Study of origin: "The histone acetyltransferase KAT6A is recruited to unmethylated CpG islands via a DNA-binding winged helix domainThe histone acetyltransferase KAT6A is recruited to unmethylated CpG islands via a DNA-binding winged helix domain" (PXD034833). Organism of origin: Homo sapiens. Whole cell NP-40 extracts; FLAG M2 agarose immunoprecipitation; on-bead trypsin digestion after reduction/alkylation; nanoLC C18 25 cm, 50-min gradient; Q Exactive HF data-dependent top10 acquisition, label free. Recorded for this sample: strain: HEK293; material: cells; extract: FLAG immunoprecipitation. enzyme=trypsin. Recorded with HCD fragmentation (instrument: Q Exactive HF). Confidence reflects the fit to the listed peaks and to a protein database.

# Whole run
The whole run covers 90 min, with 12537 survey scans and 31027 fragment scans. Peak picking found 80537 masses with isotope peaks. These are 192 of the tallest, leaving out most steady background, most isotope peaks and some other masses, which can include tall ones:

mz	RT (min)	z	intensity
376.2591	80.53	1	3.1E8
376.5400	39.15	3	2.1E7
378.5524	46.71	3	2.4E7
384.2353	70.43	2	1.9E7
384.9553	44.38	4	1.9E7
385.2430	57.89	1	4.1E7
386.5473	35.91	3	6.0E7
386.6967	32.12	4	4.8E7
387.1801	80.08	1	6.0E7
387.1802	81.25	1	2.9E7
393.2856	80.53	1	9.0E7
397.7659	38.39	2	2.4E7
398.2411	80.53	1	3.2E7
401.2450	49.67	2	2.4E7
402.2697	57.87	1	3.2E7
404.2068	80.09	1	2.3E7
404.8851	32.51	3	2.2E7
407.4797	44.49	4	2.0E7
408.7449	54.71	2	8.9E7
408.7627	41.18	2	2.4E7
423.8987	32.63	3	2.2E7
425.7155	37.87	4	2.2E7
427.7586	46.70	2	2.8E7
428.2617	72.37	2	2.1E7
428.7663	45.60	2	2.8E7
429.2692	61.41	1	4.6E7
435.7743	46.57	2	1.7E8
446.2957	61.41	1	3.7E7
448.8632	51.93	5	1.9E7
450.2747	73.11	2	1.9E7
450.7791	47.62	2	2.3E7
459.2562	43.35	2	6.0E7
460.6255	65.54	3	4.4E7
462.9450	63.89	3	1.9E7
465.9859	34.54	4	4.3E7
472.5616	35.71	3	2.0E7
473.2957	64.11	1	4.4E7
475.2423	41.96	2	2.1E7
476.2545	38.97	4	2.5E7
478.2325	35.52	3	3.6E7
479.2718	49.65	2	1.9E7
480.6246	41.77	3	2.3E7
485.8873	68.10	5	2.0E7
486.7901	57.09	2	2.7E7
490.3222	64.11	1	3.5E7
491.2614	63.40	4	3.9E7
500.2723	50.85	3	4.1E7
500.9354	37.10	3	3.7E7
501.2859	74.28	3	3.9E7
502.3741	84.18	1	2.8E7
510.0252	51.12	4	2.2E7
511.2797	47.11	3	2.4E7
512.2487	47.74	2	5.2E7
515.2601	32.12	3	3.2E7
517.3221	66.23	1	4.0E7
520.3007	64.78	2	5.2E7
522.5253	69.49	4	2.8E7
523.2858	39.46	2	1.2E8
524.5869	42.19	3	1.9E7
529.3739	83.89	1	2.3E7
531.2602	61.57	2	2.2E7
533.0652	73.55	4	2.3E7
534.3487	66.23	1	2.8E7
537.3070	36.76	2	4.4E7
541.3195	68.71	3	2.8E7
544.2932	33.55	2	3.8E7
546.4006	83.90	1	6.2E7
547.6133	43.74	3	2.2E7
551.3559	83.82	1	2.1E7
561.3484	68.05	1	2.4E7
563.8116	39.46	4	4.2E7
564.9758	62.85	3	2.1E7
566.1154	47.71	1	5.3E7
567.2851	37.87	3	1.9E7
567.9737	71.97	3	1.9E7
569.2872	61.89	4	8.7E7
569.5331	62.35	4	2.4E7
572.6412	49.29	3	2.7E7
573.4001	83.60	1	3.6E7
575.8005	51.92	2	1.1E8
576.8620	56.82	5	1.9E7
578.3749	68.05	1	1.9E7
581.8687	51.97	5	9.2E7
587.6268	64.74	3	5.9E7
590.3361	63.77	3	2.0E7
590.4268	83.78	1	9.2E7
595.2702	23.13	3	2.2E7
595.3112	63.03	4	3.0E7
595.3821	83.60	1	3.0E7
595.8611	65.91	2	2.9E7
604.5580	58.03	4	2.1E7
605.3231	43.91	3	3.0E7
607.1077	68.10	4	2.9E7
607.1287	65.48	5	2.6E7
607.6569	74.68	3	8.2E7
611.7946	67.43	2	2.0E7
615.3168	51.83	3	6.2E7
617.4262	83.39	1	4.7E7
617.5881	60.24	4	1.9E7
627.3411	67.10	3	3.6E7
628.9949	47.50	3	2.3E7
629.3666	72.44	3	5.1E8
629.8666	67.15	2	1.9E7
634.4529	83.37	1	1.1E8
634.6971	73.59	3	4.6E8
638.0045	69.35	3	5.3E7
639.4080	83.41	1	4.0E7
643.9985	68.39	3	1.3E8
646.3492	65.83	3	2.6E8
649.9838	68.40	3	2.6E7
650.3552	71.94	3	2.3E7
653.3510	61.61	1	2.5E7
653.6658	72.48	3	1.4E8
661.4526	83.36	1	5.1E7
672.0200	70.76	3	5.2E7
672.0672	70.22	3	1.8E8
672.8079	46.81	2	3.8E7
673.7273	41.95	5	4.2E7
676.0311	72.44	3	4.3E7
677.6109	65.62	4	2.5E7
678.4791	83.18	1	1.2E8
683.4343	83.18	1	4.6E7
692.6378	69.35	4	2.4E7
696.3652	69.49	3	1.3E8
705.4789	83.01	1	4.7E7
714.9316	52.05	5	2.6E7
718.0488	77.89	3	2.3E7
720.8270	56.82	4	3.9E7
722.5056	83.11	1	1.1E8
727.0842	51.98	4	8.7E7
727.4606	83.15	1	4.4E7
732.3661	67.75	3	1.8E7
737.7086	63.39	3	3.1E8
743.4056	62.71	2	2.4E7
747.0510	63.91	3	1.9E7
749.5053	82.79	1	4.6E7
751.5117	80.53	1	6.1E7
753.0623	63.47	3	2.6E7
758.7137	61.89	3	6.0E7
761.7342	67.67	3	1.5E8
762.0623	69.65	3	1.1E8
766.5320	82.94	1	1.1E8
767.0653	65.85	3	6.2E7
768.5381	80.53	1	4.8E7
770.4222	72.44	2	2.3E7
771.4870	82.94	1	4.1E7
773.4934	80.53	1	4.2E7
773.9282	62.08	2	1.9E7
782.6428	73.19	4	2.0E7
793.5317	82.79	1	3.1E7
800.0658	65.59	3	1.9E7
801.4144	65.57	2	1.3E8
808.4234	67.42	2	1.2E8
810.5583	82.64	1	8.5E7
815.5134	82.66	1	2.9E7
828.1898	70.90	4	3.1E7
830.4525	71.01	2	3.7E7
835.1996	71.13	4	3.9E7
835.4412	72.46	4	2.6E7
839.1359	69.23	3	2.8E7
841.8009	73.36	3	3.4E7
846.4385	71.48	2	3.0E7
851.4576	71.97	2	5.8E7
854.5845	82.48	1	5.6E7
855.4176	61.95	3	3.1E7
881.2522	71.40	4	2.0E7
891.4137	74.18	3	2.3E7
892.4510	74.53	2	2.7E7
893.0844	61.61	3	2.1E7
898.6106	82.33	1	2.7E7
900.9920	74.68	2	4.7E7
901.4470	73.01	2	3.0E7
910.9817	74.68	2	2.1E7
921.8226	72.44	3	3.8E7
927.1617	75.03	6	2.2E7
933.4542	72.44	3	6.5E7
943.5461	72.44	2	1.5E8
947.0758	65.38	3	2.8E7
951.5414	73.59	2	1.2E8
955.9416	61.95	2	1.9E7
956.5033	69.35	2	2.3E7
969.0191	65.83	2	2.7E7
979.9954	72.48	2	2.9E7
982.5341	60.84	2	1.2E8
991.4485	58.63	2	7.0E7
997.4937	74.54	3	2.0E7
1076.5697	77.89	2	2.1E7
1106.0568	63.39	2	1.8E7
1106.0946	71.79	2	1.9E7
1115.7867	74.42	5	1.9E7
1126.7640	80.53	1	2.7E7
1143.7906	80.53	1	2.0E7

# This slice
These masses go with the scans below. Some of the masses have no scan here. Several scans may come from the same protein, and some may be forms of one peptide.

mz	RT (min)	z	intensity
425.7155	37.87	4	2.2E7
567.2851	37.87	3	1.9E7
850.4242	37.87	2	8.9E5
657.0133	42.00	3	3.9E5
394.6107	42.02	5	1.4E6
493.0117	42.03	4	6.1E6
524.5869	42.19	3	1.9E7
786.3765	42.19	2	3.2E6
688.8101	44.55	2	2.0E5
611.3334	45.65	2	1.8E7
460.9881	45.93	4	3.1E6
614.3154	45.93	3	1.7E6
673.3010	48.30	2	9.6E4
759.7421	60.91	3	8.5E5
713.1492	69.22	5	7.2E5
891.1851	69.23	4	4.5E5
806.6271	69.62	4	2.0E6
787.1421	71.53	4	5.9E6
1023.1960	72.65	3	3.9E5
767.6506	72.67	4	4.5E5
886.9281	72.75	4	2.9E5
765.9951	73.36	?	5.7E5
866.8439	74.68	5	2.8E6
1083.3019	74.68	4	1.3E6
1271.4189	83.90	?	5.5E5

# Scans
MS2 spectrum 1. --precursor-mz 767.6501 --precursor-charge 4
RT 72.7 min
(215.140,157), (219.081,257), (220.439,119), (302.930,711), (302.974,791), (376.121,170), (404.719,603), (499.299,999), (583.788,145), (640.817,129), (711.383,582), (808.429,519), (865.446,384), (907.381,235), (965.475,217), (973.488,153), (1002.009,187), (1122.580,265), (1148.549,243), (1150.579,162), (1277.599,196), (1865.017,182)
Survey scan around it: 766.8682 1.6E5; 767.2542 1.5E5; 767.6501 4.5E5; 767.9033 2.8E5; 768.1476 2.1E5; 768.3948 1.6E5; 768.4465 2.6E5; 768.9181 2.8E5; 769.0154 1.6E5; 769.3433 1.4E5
Candidate peptides:
- DMELFRDIQEQALQKVGVTGPPDPQVR with an M+1 precursor | medium, 75%
- DMELFRDIQEQALQ[Deamidated]KVGVTGPPDPQVR | very low, 5%
- DMELFRDIQEQ[Deamidated]ALQKVGVTGPPDPQVR | very low, 5%
The extra dalton could be deamidation or an isotope peak.
From: Histone acetyltransferase KAT6A (KAT6A, Q92794)
Peak annotations for the first candidate: y4 = 499.299, y7++ = 404.719, y6 = 711.383, y7 = 808.429, y8 = 865.446, y11 = 1122.580, a2 = 219.081, b9 = 1148.549, b7 = 907.381, b10 = 1277.599, b3 = 376.121

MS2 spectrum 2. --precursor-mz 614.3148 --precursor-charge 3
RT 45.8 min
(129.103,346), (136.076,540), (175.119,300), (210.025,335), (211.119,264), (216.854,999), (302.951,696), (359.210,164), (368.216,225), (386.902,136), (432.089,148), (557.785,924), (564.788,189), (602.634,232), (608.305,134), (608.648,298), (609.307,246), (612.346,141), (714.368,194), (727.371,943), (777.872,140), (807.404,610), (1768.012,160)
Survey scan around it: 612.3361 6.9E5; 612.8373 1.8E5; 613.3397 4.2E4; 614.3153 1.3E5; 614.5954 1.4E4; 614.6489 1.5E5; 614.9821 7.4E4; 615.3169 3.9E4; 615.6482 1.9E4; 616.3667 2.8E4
Candidate peptides:
- ARGEVVDYSEQYRIR | fairly high, 90%
From: Histone acetyltransferase KAT6A (KAT6A, Q92794)
Peak annotations: b7 = 727.371, y8++ = 557.785, y13++ = 807.404, imm Y = 136.076, y1 = 175.119, b2-NH3 = 211.119, y5++ = 368.216, y11++ = 714.368, b6 = 612.346, prec-H2O+++ = 608.305

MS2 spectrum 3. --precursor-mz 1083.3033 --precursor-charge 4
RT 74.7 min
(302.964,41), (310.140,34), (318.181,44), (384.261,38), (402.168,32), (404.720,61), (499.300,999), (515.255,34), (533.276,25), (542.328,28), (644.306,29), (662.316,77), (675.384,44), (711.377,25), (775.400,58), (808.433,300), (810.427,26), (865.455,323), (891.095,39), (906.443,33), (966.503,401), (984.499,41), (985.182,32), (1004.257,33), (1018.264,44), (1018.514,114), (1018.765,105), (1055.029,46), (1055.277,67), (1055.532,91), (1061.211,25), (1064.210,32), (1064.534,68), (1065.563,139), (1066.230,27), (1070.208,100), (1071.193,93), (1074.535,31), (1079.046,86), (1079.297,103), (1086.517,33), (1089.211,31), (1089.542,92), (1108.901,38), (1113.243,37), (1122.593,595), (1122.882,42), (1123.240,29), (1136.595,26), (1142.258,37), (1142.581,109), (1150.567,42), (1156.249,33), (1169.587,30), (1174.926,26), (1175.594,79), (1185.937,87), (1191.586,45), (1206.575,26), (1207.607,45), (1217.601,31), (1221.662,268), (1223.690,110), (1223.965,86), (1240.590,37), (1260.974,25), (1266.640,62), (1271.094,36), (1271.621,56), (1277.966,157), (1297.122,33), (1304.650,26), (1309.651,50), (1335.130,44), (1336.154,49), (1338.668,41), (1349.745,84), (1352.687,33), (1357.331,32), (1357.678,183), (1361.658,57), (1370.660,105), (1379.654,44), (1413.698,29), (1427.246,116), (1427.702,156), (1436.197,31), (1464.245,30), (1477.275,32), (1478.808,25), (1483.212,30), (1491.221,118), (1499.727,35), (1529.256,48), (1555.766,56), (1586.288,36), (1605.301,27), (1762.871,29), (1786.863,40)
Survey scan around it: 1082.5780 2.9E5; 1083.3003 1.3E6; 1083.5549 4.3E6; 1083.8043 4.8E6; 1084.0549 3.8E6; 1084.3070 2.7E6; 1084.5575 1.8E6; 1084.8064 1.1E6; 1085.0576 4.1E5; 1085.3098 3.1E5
Candidate peptides:
- LFGSQEIMTEKDMELFRDIQEQALQKVGVTGPPDPQVR | high, 99%
From: Histone acetyltransferase KAT6A (KAT6A, Q92794)
Peak annotations: y4 = 499.300, y11 = 1122.593, y9 = 966.503, y8 = 865.455, y7 = 808.433, y12 = 1221.662, b34+++ = 1277.966, y10 = 1065.563, b25++ = 1491.221, y36++++ M+1 = 1018.514, b23++ = 1370.660, y36++++ M+2 = 1018.765, prec-NH3++++ M+1 = 1079.297, b27+++ = 1070.208, b28+++ M+1 = 1089.542, y37++++ M+2 = 1055.532, y31+++ = 1185.937, prec-NH3++++ = 1079.046, y13 = 1349.745, b6 = 662.316, y37++++ M+1 = 1055.277, y33+++ = 1266.640, y7++ = 404.720, b7 = 775.400, b12-H2O = 1361.658, y37++++ = 1055.029, b22++ = 1335.130, y36++++ = 1018.264, y13++ = 675.384, b3 = 318.181, b12 = 1379.654, int(KVGV) = 384.261, y30+++ = 1142.258, b21++ = 1271.094, int(PPD) = 310.140, b5-H2O = 515.255, b8 = 906.443, y36+++ = 1357.331, b28+++ = 1089.211, b6-H2O = 644.306, b20++ = 1206.575, b31+++ = 1174.926, y6 = 711.377, b5 = 533.276

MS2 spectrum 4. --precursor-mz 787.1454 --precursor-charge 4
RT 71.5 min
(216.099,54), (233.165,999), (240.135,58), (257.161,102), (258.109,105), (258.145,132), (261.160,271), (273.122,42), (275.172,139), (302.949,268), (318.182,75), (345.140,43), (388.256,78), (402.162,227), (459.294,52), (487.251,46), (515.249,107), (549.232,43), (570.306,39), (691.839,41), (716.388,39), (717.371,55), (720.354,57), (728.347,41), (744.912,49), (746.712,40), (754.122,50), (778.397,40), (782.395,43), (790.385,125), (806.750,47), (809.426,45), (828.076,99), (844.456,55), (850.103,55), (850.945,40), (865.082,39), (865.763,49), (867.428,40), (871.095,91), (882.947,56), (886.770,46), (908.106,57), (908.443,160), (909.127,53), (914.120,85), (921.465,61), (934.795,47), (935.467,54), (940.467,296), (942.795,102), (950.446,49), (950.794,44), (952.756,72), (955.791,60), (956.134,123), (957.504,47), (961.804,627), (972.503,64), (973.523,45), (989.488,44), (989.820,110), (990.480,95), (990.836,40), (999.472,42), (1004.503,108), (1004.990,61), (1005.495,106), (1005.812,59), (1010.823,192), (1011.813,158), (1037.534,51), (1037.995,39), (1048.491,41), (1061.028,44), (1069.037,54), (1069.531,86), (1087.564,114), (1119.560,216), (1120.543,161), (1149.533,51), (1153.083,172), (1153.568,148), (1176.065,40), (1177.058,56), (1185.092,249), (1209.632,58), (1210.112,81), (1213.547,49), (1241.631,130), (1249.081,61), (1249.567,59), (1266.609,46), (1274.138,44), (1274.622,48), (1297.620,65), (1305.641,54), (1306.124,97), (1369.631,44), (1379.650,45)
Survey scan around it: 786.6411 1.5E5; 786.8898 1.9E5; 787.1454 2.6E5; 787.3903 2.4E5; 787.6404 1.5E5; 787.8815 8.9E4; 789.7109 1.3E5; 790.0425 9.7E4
Candidate peptides:
- LFGSQEIMTEKDM[Oxidation]ELFRDIQEQALQK with an M+2 precursor | high, 99%
From: Histone acetyltransferase KAT6A (KAT6A, Q92794)
Peak annotations: a2 = 233.165, y24+++ = 961.804, y15++ = 940.467, b2 = 261.160, y19++ = 1185.092, int(GSQE) = 402.162, y18++ = 1119.560, y25+++ = 1010.823, y19-CH4SO++ = 1153.083, y2 = 275.172, y2-NH3 = 258.145, y20++ = 1241.631, y19+++ = 790.385, y18-CH4SO++ = 1087.564, y16++ = 1004.503, int(QE) = 258.109, y23+++ = 942.795, y2-H2O = 257.161, y20+++ = 828.076, y21++ = 1306.124, y21+++ = 871.095, y17++ M+1 = 1069.531, y3 = 388.256, b3 = 318.182, y21-NH3++ = 1297.620, y14++ = 882.947, y7 = 844.456, int(SQ) = 216.099, y17++ = 1069.037, y4 = 459.294, y12++ = 744.912, b12 = 1379.650, y13++ = 809.426, b23-H2O++ = 1369.631, y21-CH4SO++ = 1274.138, b9-H2O = 989.488, prec-NH3++++ = 782.395, int(SQE) = 345.140, int(GSQ) = 273.122, y19-H2O++ = 1176.065, y18+++ = 746.712, y6 = 716.388

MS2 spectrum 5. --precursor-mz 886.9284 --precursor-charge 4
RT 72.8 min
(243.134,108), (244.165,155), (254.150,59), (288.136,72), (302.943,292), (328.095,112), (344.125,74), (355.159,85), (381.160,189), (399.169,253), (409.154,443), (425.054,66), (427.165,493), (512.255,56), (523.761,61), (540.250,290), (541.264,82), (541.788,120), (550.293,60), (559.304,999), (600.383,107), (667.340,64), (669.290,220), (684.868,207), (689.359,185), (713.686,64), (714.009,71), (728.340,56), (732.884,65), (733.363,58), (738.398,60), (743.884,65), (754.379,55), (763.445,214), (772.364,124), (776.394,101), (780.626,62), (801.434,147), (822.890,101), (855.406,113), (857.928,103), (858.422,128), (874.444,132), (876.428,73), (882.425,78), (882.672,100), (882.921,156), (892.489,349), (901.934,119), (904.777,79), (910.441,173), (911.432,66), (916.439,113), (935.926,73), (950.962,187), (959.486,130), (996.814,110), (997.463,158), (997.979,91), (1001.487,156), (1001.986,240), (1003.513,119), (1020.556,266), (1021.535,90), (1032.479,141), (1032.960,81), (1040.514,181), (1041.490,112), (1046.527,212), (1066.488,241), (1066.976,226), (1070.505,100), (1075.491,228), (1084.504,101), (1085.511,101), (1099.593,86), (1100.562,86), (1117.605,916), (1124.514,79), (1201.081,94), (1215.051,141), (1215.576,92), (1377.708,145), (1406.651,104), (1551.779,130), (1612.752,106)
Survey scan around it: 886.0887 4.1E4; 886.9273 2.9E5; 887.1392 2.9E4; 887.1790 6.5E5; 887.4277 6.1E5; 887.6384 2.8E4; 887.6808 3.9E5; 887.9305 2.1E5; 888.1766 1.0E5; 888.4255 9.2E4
Candidate peptides:
- C[Pyro-carbamidomethyl]PSVIEFGKYEIHTWYSSPYPQEYSRLPK | medium, 70%
- none of these | very low, 30%
From: Histone acetyltransferase KAT6A (KAT6A, Q92794), if the peptide is right
Peak annotations: y9++ = 559.304, y9 = 1117.605, b4 = 427.165, b4-H2O = 409.154, y7 = 892.489, b5 = 540.250, y8 = 1020.556, a4 = 399.169, b18-H2O++ = 1075.491, b6 = 669.290, y6 = 763.445, y15++ = 950.962, y11++ = 689.359, y22+++ = 910.441, b16++ = 997.463, b9 = 1001.487, prec-NH3++++ M+1 = 882.921, y2 = 244.165, y11 = 1377.708, b17-NH3++ = 1032.479, y13 = 1551.779, y23+++ = 959.486, b13++ = 772.364, y8-NH3 = 1003.513, b3 = 328.095, int(IE) = 243.134, y5 = 600.383, b12 = 1406.651, y14++ = 857.928, b14++ = 822.890, b18++ = 1084.504, y13++ = 776.394, prec-NH3++++ = 882.672, y9-NH3 = 1100.562, y9-H2O = 1099.593, int(PQE) = 355.159, b19-NH3++ = 1124.514, prec-H2O++++ = 882.425, int(TW) = 288.136, y12++ = 732.884, y17+++ = 713.686, y9-H2O++ = 550.293, a5 = 512.255

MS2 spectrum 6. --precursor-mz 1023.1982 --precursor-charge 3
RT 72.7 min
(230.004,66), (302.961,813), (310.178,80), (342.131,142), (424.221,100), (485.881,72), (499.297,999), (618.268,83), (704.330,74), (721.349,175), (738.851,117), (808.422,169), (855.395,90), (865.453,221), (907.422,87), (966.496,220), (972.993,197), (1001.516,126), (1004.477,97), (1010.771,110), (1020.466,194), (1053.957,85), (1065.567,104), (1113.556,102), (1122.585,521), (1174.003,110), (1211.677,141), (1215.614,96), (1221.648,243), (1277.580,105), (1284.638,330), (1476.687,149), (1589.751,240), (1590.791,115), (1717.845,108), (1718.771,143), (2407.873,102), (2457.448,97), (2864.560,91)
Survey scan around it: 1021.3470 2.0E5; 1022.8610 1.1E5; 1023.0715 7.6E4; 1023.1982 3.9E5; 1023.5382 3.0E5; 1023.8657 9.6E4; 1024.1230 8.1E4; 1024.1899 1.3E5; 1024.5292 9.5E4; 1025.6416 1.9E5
Candidate peptides:
- DMELFRDIQEQALQKVGVTGPPDPQVR with an M+1 precursor | fairly high, 90%
From: Histone acetyltransferase KAT6A (KAT6A, Q92794)
Peak annotations: y4 = 499.297, y11 = 1122.585, b23++ = 1284.638, y12 = 1221.648, b13 = 1589.751, y8 = 865.453, y9 = 966.496, b16++ = 972.993, b8 = 1020.466, y7 = 808.422, b12 = 1476.687, b17++ = 1001.516, b12++ = 738.851, b14 = 1717.845, b10 = 1277.580, y10 = 1065.567, y8-H2O++ = 424.221, b5-H2O = 618.268

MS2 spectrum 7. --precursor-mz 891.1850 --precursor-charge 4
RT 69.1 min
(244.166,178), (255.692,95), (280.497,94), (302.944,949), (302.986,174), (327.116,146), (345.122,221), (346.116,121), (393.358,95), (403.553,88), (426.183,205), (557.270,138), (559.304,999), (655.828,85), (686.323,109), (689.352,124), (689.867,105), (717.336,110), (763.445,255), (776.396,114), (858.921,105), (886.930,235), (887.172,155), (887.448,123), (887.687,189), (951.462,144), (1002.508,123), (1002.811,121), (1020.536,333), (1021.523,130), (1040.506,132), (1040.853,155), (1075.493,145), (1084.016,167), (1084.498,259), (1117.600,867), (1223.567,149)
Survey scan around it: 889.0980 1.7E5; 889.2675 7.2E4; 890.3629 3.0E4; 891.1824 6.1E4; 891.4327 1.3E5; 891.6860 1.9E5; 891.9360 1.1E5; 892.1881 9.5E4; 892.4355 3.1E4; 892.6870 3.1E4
Candidate peptides:
- C[Carbamidomethyl]PSVIEFGKYEIHTWYSSPYPQEYSRLPK | fairly high, 90%
From: Histone acetyltransferase KAT6A (KAT6A, Q92794)
Peak annotations: y9++ = 559.304, y9 = 1117.600, y8 = 1020.536, b18-NH3++ = 1084.498, y6 = 763.445, prec-NH3++++ = 886.930, b3 = 345.122, b4-H2O = 426.183, y2 = 244.166, b18-H2O++ = 1084.016, b3-H2O = 327.116, b5 = 557.270, y11++ = 689.352, y13++ = 776.396, b6 = 686.323

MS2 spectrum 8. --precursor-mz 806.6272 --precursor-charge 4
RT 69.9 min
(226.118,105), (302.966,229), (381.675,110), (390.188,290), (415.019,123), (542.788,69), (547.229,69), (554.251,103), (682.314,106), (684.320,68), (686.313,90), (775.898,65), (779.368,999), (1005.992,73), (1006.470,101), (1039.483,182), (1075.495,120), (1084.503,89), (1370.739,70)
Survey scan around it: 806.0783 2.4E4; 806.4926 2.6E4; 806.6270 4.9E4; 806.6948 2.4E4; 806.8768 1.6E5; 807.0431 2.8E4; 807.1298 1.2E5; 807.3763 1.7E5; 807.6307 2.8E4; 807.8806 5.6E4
Compared with scan 7, the neutral mass is about 338.23 Da lighter. Shared peaks include that scan's b6. Moved by the same mass, divided by the ion's charge: scan 7's y8 to 682.314 (y5 here), y9 to 779.368 (y6 here), y9++ to 390.188 (y6++ here).
Candidate peptides:
- C[Carbamidomethyl]PSVIEFGKYEIHTWYSSPYPQEYSR | low, 60%
- none of these | low, 40%
From: Histone acetyltransferase KAT6A (KAT6A, Q92794), if the peptide is right
Peak annotations: y6 = 779.368, y6++ = 390.188, y8 = 1039.483, y6-NH3++ = 381.675, y5 = 682.314, int(PQ) = 226.118, y4 = 554.251, b6 = 686.313, b18-NH3++ = 1084.503

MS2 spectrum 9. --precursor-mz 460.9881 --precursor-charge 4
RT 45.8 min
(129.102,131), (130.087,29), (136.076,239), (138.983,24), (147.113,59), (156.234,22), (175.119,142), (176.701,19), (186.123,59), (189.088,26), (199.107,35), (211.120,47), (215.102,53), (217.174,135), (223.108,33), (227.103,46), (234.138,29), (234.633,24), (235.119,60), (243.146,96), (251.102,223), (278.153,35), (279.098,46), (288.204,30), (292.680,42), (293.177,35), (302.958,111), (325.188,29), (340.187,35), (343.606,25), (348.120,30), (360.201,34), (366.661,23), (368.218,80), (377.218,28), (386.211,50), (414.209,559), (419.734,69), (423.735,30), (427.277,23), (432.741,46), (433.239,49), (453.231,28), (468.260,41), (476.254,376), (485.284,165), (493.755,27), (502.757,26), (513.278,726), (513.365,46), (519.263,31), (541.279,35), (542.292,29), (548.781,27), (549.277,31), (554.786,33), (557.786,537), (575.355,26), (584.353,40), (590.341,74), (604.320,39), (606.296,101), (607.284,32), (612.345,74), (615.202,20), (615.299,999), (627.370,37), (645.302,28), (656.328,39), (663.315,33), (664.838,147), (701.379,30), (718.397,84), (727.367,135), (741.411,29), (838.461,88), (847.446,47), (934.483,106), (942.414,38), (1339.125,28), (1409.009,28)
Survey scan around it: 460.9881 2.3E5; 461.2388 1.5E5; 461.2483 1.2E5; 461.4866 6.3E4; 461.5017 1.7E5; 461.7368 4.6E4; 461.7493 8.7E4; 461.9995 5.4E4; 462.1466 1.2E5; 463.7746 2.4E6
Same neutral mass as scan 2, in a different charge state and at about the same time. Recurring here: scan 2's b6, b7, y1, y5++ and y8++.
Candidate peptides:
- ARGEVVDYSEQYRIR | high, 99%
From: Histone acetyltransferase KAT6A (KAT6A, Q92794)
Peak annotations: y9++ = 615.299, b5 = 513.278, b4 = 414.209, y8++ = 557.786, y7++ = 476.254, imm Y = 136.076, int(YS) = 251.102, a5 = 485.284, y10++ = 664.838, y1 = 175.119, b7 = 727.367, y7-NH3 = 934.483, y9-H2O++ = 606.296, y5-NH3 = 718.397, y5++ = 368.218, y4-NH3 = 590.341, b6 = 612.345, int(VD) = 215.102, y6++ M+1 = 433.239, y6-NH3 = 847.446, b2-NH3 = 211.120, int(DY) = 279.098, y6++ = 432.741, a6 = 584.353, y10-NH3++ = 656.328, int(YS-CO) = 223.108, y8-NH3++ = 549.277, y6-H2O++ = 423.735, y2 = 288.204, y8-H2O++ = 548.781, y3-NH3 = 427.277

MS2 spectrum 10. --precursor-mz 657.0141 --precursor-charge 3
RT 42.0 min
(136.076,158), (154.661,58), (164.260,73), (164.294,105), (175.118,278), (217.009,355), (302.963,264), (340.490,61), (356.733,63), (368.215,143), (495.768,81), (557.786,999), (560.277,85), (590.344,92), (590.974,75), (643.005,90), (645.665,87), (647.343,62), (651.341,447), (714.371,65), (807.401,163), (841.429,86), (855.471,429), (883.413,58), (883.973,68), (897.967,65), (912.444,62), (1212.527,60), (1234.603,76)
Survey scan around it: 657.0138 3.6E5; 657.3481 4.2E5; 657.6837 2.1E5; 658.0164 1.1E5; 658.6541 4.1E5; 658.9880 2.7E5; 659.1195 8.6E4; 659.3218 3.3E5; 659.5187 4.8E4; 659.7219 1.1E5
Against scan 9, the neutral mass is about 128.10 Da heavier. The peaks in common include scan 9's y1, y5++ and y8++. Moved by the same mass: that scan's b7 to 855.471 (b8 here).
Candidate peptides:
- KARGEVVDYSEQYRIR | fairly high, 90%
From: Histone acetyltransferase KAT6A (KAT6A, Q92794)
Peak annotations: y8++ = 557.786, prec-NH3+++ = 651.341, b8 = 855.471, y1 = 175.118, y13++ = 807.401, imm Y = 136.076, y5++ = 368.215, y4-NH3 = 590.344, b14++ = 841.429, b11 = 1234.603, y11++ = 714.371, b15++ = 897.967, y15-NH3++ = 912.444

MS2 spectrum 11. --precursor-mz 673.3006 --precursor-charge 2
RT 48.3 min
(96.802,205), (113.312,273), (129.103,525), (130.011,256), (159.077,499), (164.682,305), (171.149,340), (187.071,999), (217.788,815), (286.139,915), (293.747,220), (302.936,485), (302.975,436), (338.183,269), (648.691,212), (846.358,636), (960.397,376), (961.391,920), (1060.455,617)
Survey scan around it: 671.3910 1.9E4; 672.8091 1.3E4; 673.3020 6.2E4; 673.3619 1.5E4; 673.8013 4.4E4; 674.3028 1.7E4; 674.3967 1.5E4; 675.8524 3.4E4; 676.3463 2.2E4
Candidate peptides:
- GEVVDYSEQ[Deamidated]YR | fairly high, 95%
From: Histone acetyltransferase KAT6A (KAT6A, Q92794)
Peak annotations: b2 = 187.071, y7 = 961.391, b3 = 286.139, y6 = 846.358, y8 = 1060.455, a2 = 159.077, y2 = 338.183

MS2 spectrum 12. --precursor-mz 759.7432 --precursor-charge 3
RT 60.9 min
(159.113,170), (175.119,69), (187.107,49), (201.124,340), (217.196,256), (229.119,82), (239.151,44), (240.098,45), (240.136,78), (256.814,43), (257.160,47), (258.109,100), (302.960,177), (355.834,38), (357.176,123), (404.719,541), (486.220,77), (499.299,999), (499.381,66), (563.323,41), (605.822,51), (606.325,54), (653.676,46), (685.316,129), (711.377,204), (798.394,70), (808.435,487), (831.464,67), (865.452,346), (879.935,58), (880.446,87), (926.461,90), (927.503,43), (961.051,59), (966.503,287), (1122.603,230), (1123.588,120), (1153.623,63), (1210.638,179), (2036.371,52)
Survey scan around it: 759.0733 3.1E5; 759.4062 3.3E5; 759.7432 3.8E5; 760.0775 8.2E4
Candidate peptides:
- DIQEQALQKVGVTGPPDPQVR with an M+2 precursor | high, 99%
From: Histone acetyltransferase KAT6A (KAT6A, Q92794)
Peak annotations: y4 = 499.299, y7++ = 404.719, y7 = 808.435, y8 = 865.452, a2 = 201.124, y9 = 966.503, y11 = 1122.603, y6 = 711.377, b11 = 1210.638, b6 = 685.316, b3 = 357.176, int(QE) = 258.109, b8 = 926.461, b17-NH3++ = 880.446, b2 = 229.119, b4 = 486.220, b7 = 798.394, y1 = 175.119, y16++ = 831.464, b10 = 1153.623, b11++ M+1 = 606.325, b11++ = 605.822, y2-NH3 = 257.160, int(QE-H2O) = 240.098

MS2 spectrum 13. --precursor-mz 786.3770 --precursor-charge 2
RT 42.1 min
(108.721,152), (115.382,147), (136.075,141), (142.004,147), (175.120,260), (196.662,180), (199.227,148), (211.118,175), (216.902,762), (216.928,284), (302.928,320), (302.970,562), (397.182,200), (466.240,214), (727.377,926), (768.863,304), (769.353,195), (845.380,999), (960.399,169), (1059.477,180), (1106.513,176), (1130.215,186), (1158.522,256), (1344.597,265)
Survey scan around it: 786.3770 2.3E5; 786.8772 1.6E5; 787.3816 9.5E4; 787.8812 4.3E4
Candidate peptides:
- ARGEVVDYSEQYR | high, 99%
From: Histone acetyltransferase KAT6A (KAT6A, Q92794)
Peak annotations: y6 = 845.380, b7 = 727.377, y11 = 1344.597, y1 = 175.120, y9 = 1158.522, y3 = 466.240, b4-NH3 = 397.182, y8 = 1059.477, b10 = 1106.513, b2-NH3 = 211.118, y7 = 960.399, imm Y = 136.075

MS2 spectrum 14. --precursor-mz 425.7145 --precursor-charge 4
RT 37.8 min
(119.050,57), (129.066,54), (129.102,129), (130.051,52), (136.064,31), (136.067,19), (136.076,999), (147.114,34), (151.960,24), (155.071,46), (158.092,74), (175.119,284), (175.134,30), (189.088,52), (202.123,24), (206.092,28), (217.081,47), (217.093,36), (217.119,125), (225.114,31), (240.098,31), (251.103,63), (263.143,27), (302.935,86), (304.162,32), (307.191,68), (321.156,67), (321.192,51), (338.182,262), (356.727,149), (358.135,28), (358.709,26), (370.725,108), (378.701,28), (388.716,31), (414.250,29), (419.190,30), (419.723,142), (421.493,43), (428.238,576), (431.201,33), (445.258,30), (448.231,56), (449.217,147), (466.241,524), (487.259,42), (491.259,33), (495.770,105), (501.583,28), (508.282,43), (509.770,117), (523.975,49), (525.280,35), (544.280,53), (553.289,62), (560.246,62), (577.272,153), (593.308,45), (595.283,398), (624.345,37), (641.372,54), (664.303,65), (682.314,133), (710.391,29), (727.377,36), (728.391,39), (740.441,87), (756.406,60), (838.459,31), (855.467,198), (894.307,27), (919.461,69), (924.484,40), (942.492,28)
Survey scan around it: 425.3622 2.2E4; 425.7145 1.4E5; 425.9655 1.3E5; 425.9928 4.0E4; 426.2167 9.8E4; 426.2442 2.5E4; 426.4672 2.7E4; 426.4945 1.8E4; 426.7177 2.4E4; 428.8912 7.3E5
Compared with scan 13, this peptide measures about 128.09 Da heavier. Recurring here: that scan's y1 and y3. Moved by the same mass: scan 13's b7 to 855.467 (b8 here).
Candidate peptides:
- KARGEVVDYSEQYR | high, 99%
From: Histone acetyltransferase KAT6A (KAT6A, Q92794)
Peak annotations: imm Y = 136.076, b8++ = 428.238, y3 = 466.241, y4 = 595.283, y1 = 175.119, y2 = 338.182, b8 = 855.467, y4-H2O = 577.272, y3-NH3 = 449.217, b8-NH3++ = 419.723, y5 = 682.314, b9++ = 509.770, b7++ = 370.725, b7 = 740.441, y1-NH3 = 158.092, y2-NH3 = 321.156, y5-H2O = 664.303, int(YS) = 251.103, b10++ = 553.289, y3-H2O = 448.231, b6 = 641.372, b10-H2O++ = 544.280, int(SE-CO) = 189.088, b6++ = 321.192, int(SE) = 217.081, b6-NH3 = 624.345, b5-NH3 = 525.280, b5-NH3++ = 263.143

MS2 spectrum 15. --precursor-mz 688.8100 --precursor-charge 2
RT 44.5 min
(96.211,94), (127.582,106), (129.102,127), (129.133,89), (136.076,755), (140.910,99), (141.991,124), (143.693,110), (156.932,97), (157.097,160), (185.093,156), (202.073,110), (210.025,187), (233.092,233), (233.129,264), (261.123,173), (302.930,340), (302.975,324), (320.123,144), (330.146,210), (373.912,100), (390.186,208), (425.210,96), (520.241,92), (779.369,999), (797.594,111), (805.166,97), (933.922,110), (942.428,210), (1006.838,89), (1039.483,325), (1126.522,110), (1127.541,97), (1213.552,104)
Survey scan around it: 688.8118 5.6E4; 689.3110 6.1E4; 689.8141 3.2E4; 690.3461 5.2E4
Candidate peptides:
- YSSPYPQEYSR | high, 99%
From: Histone acetyltransferase KAT6A (KAT6A, Q92794)
Peak annotations: y6 = 779.369, imm Y = 136.076, y8 = 1039.483, int(PY-CO) = 233.129, b2-H2O = 233.092, y7 = 942.428, y6++ = 390.186, int(PY) = 261.123, int(SP-CO) = 157.097, int(SP) = 185.093, b3-H2O = 320.123, y9 = 1126.522, y10 = 1213.552, y3 = 425.210, y8++ = 520.241

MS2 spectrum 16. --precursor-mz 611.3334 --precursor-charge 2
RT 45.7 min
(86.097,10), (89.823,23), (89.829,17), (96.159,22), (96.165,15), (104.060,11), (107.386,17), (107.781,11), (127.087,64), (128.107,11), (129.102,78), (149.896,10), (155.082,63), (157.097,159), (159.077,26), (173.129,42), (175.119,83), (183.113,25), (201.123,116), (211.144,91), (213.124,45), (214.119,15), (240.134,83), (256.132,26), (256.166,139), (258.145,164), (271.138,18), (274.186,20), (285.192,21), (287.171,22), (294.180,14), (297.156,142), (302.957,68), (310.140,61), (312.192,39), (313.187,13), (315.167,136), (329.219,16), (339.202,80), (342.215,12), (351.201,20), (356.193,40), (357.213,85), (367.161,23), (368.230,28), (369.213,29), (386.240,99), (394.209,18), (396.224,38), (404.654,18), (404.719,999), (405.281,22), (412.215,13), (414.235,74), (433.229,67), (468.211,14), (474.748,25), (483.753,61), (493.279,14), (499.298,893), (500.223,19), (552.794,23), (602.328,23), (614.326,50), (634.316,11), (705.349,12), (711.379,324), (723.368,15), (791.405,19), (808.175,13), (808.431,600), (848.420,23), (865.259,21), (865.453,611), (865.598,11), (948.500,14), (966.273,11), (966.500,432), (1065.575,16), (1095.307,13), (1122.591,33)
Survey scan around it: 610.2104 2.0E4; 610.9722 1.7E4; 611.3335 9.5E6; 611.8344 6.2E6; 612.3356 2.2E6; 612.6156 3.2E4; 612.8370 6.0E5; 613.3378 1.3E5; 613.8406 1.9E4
Compared with scan 3, this peptide measures about 3108.53 Da lighter. The peaks in common include scan 3's y4, y6, y7, y7++, y8, y9, y10 and y11.
Candidate peptides:
- VGVTGPPDPQVR | high, 99%
From: Histone acetyltransferase KAT6A (KAT6A, Q92794)
Peak annotations: y7++ = 404.719, y4 = 499.298, y8 = 865.453, y7 = 808.431, y9 = 966.500, y6 = 711.379, int(GVT) = 258.145, b2 = 157.097, b3 = 256.166, int(GVTG) = 315.167, int(VT) = 201.123, a5 = 386.240, b4 = 357.213, y1 = 175.119, int(GVT-H2O) = 240.134, b4-H2O = 339.202, a2 = 129.102, b5 = 414.235, y8++ = 433.229, int(GP-CO) = 127.087, int(GP) = 155.082, y9++ = 483.753, int(PPD) = 310.140, y5 = 614.326, int(VT-CO) = 173.129, y6++ = 356.193, b5-H2O = 396.224, y11 = 1122.591, int(TG) = 159.077, y9-H2O++ = 474.748, int(VT-H2O) = 183.113, y11-H2O++ = 552.794, y8-NH3 = 848.420, prec-H2O++ = 602.328, int(GPPD) = 367.161, y2 = 274.186, y7-NH3 = 791.405, a4 = 329.219, y10 = 1065.575, b8 = 723.368, b6-H2O = 493.279, int(PPDPQV) = 634.316

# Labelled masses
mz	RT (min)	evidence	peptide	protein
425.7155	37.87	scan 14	KARGEVVDYSEQYR	KAT6A
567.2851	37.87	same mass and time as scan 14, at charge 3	KARGEVVDYSEQYR	KAT6A
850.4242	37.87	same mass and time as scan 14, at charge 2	KARGEVVDYSEQYR	KAT6A
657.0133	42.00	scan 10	KARGEVVDYSEQYRIR	KAT6A
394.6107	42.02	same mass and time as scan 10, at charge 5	KARGEVVDYSEQYRIR	KAT6A
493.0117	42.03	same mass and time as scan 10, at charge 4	KARGEVVDYSEQYRIR	KAT6A
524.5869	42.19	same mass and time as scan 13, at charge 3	ARGEVVDYSEQYR	KAT6A
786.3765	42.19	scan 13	ARGEVVDYSEQYR	KAT6A
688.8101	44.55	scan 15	YSSPYPQEYSR	KAT6A
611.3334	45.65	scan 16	VGVTGPPDPQVR	KAT6A
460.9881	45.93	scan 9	ARGEVVDYSEQYRIR	KAT6A
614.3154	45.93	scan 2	ARGEVVDYSEQYRIR	KAT6A
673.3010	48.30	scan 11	GEVVDYSEQ[Deamidated]YR	KAT6A
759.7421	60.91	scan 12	DIQEQALQKVGVTGPPDPQVR with an M+2 precursor	KAT6A
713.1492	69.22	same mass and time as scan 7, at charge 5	C[Carbamidomethyl]PSVIEFGKYEIHTWYSSPYPQEYSRLPK	KAT6A
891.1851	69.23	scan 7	C[Carbamidomethyl]PSVIEFGKYEIHTWYSSPYPQEYSRLPK	KAT6A
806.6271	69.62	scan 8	C[Carbamidomethyl]PSVIEFGKYEIHTWYSSPYPQEYSR (uncertain)	KAT6A, if the peptide is right
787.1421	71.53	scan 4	LFGSQEIMTEKDM[Oxidation]ELFRDIQEQALQK with an M+2 precursor	KAT6A
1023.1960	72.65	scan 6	DMELFRDIQEQALQKVGVTGPPDPQVR with an M+1 precursor	KAT6A
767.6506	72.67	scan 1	DMELFRDIQEQALQKVGVTGPPDPQVR with an M+1 precursor (uncertain)	KAT6A
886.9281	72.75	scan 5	C[Pyro-carbamidomethyl]PSVIEFGKYEIHTWYSSPYPQEYSRLPK (uncertain)	KAT6A, if the peptide is right
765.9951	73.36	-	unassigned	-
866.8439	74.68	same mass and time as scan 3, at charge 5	LFGSQEIMTEKDMELFRDIQEQALQKVGVTGPPDPQVR	KAT6A
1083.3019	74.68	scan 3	LFGSQEIMTEKDMELFRDIQEQALQKVGVTGPPDPQVR	KAT6A
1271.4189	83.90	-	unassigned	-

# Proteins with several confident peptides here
- Scans 1, 2, 3, 4, 6, 7, 9, 10, 11, 12, 13, 14, 15 and 16: 12 peptides of Histone acetyltransferase KAT6A (KAT6A, Q92794). These scans cover residues 425-440 and 470-536 of its 2004 residues. Scans 5 and 8 may belong here too.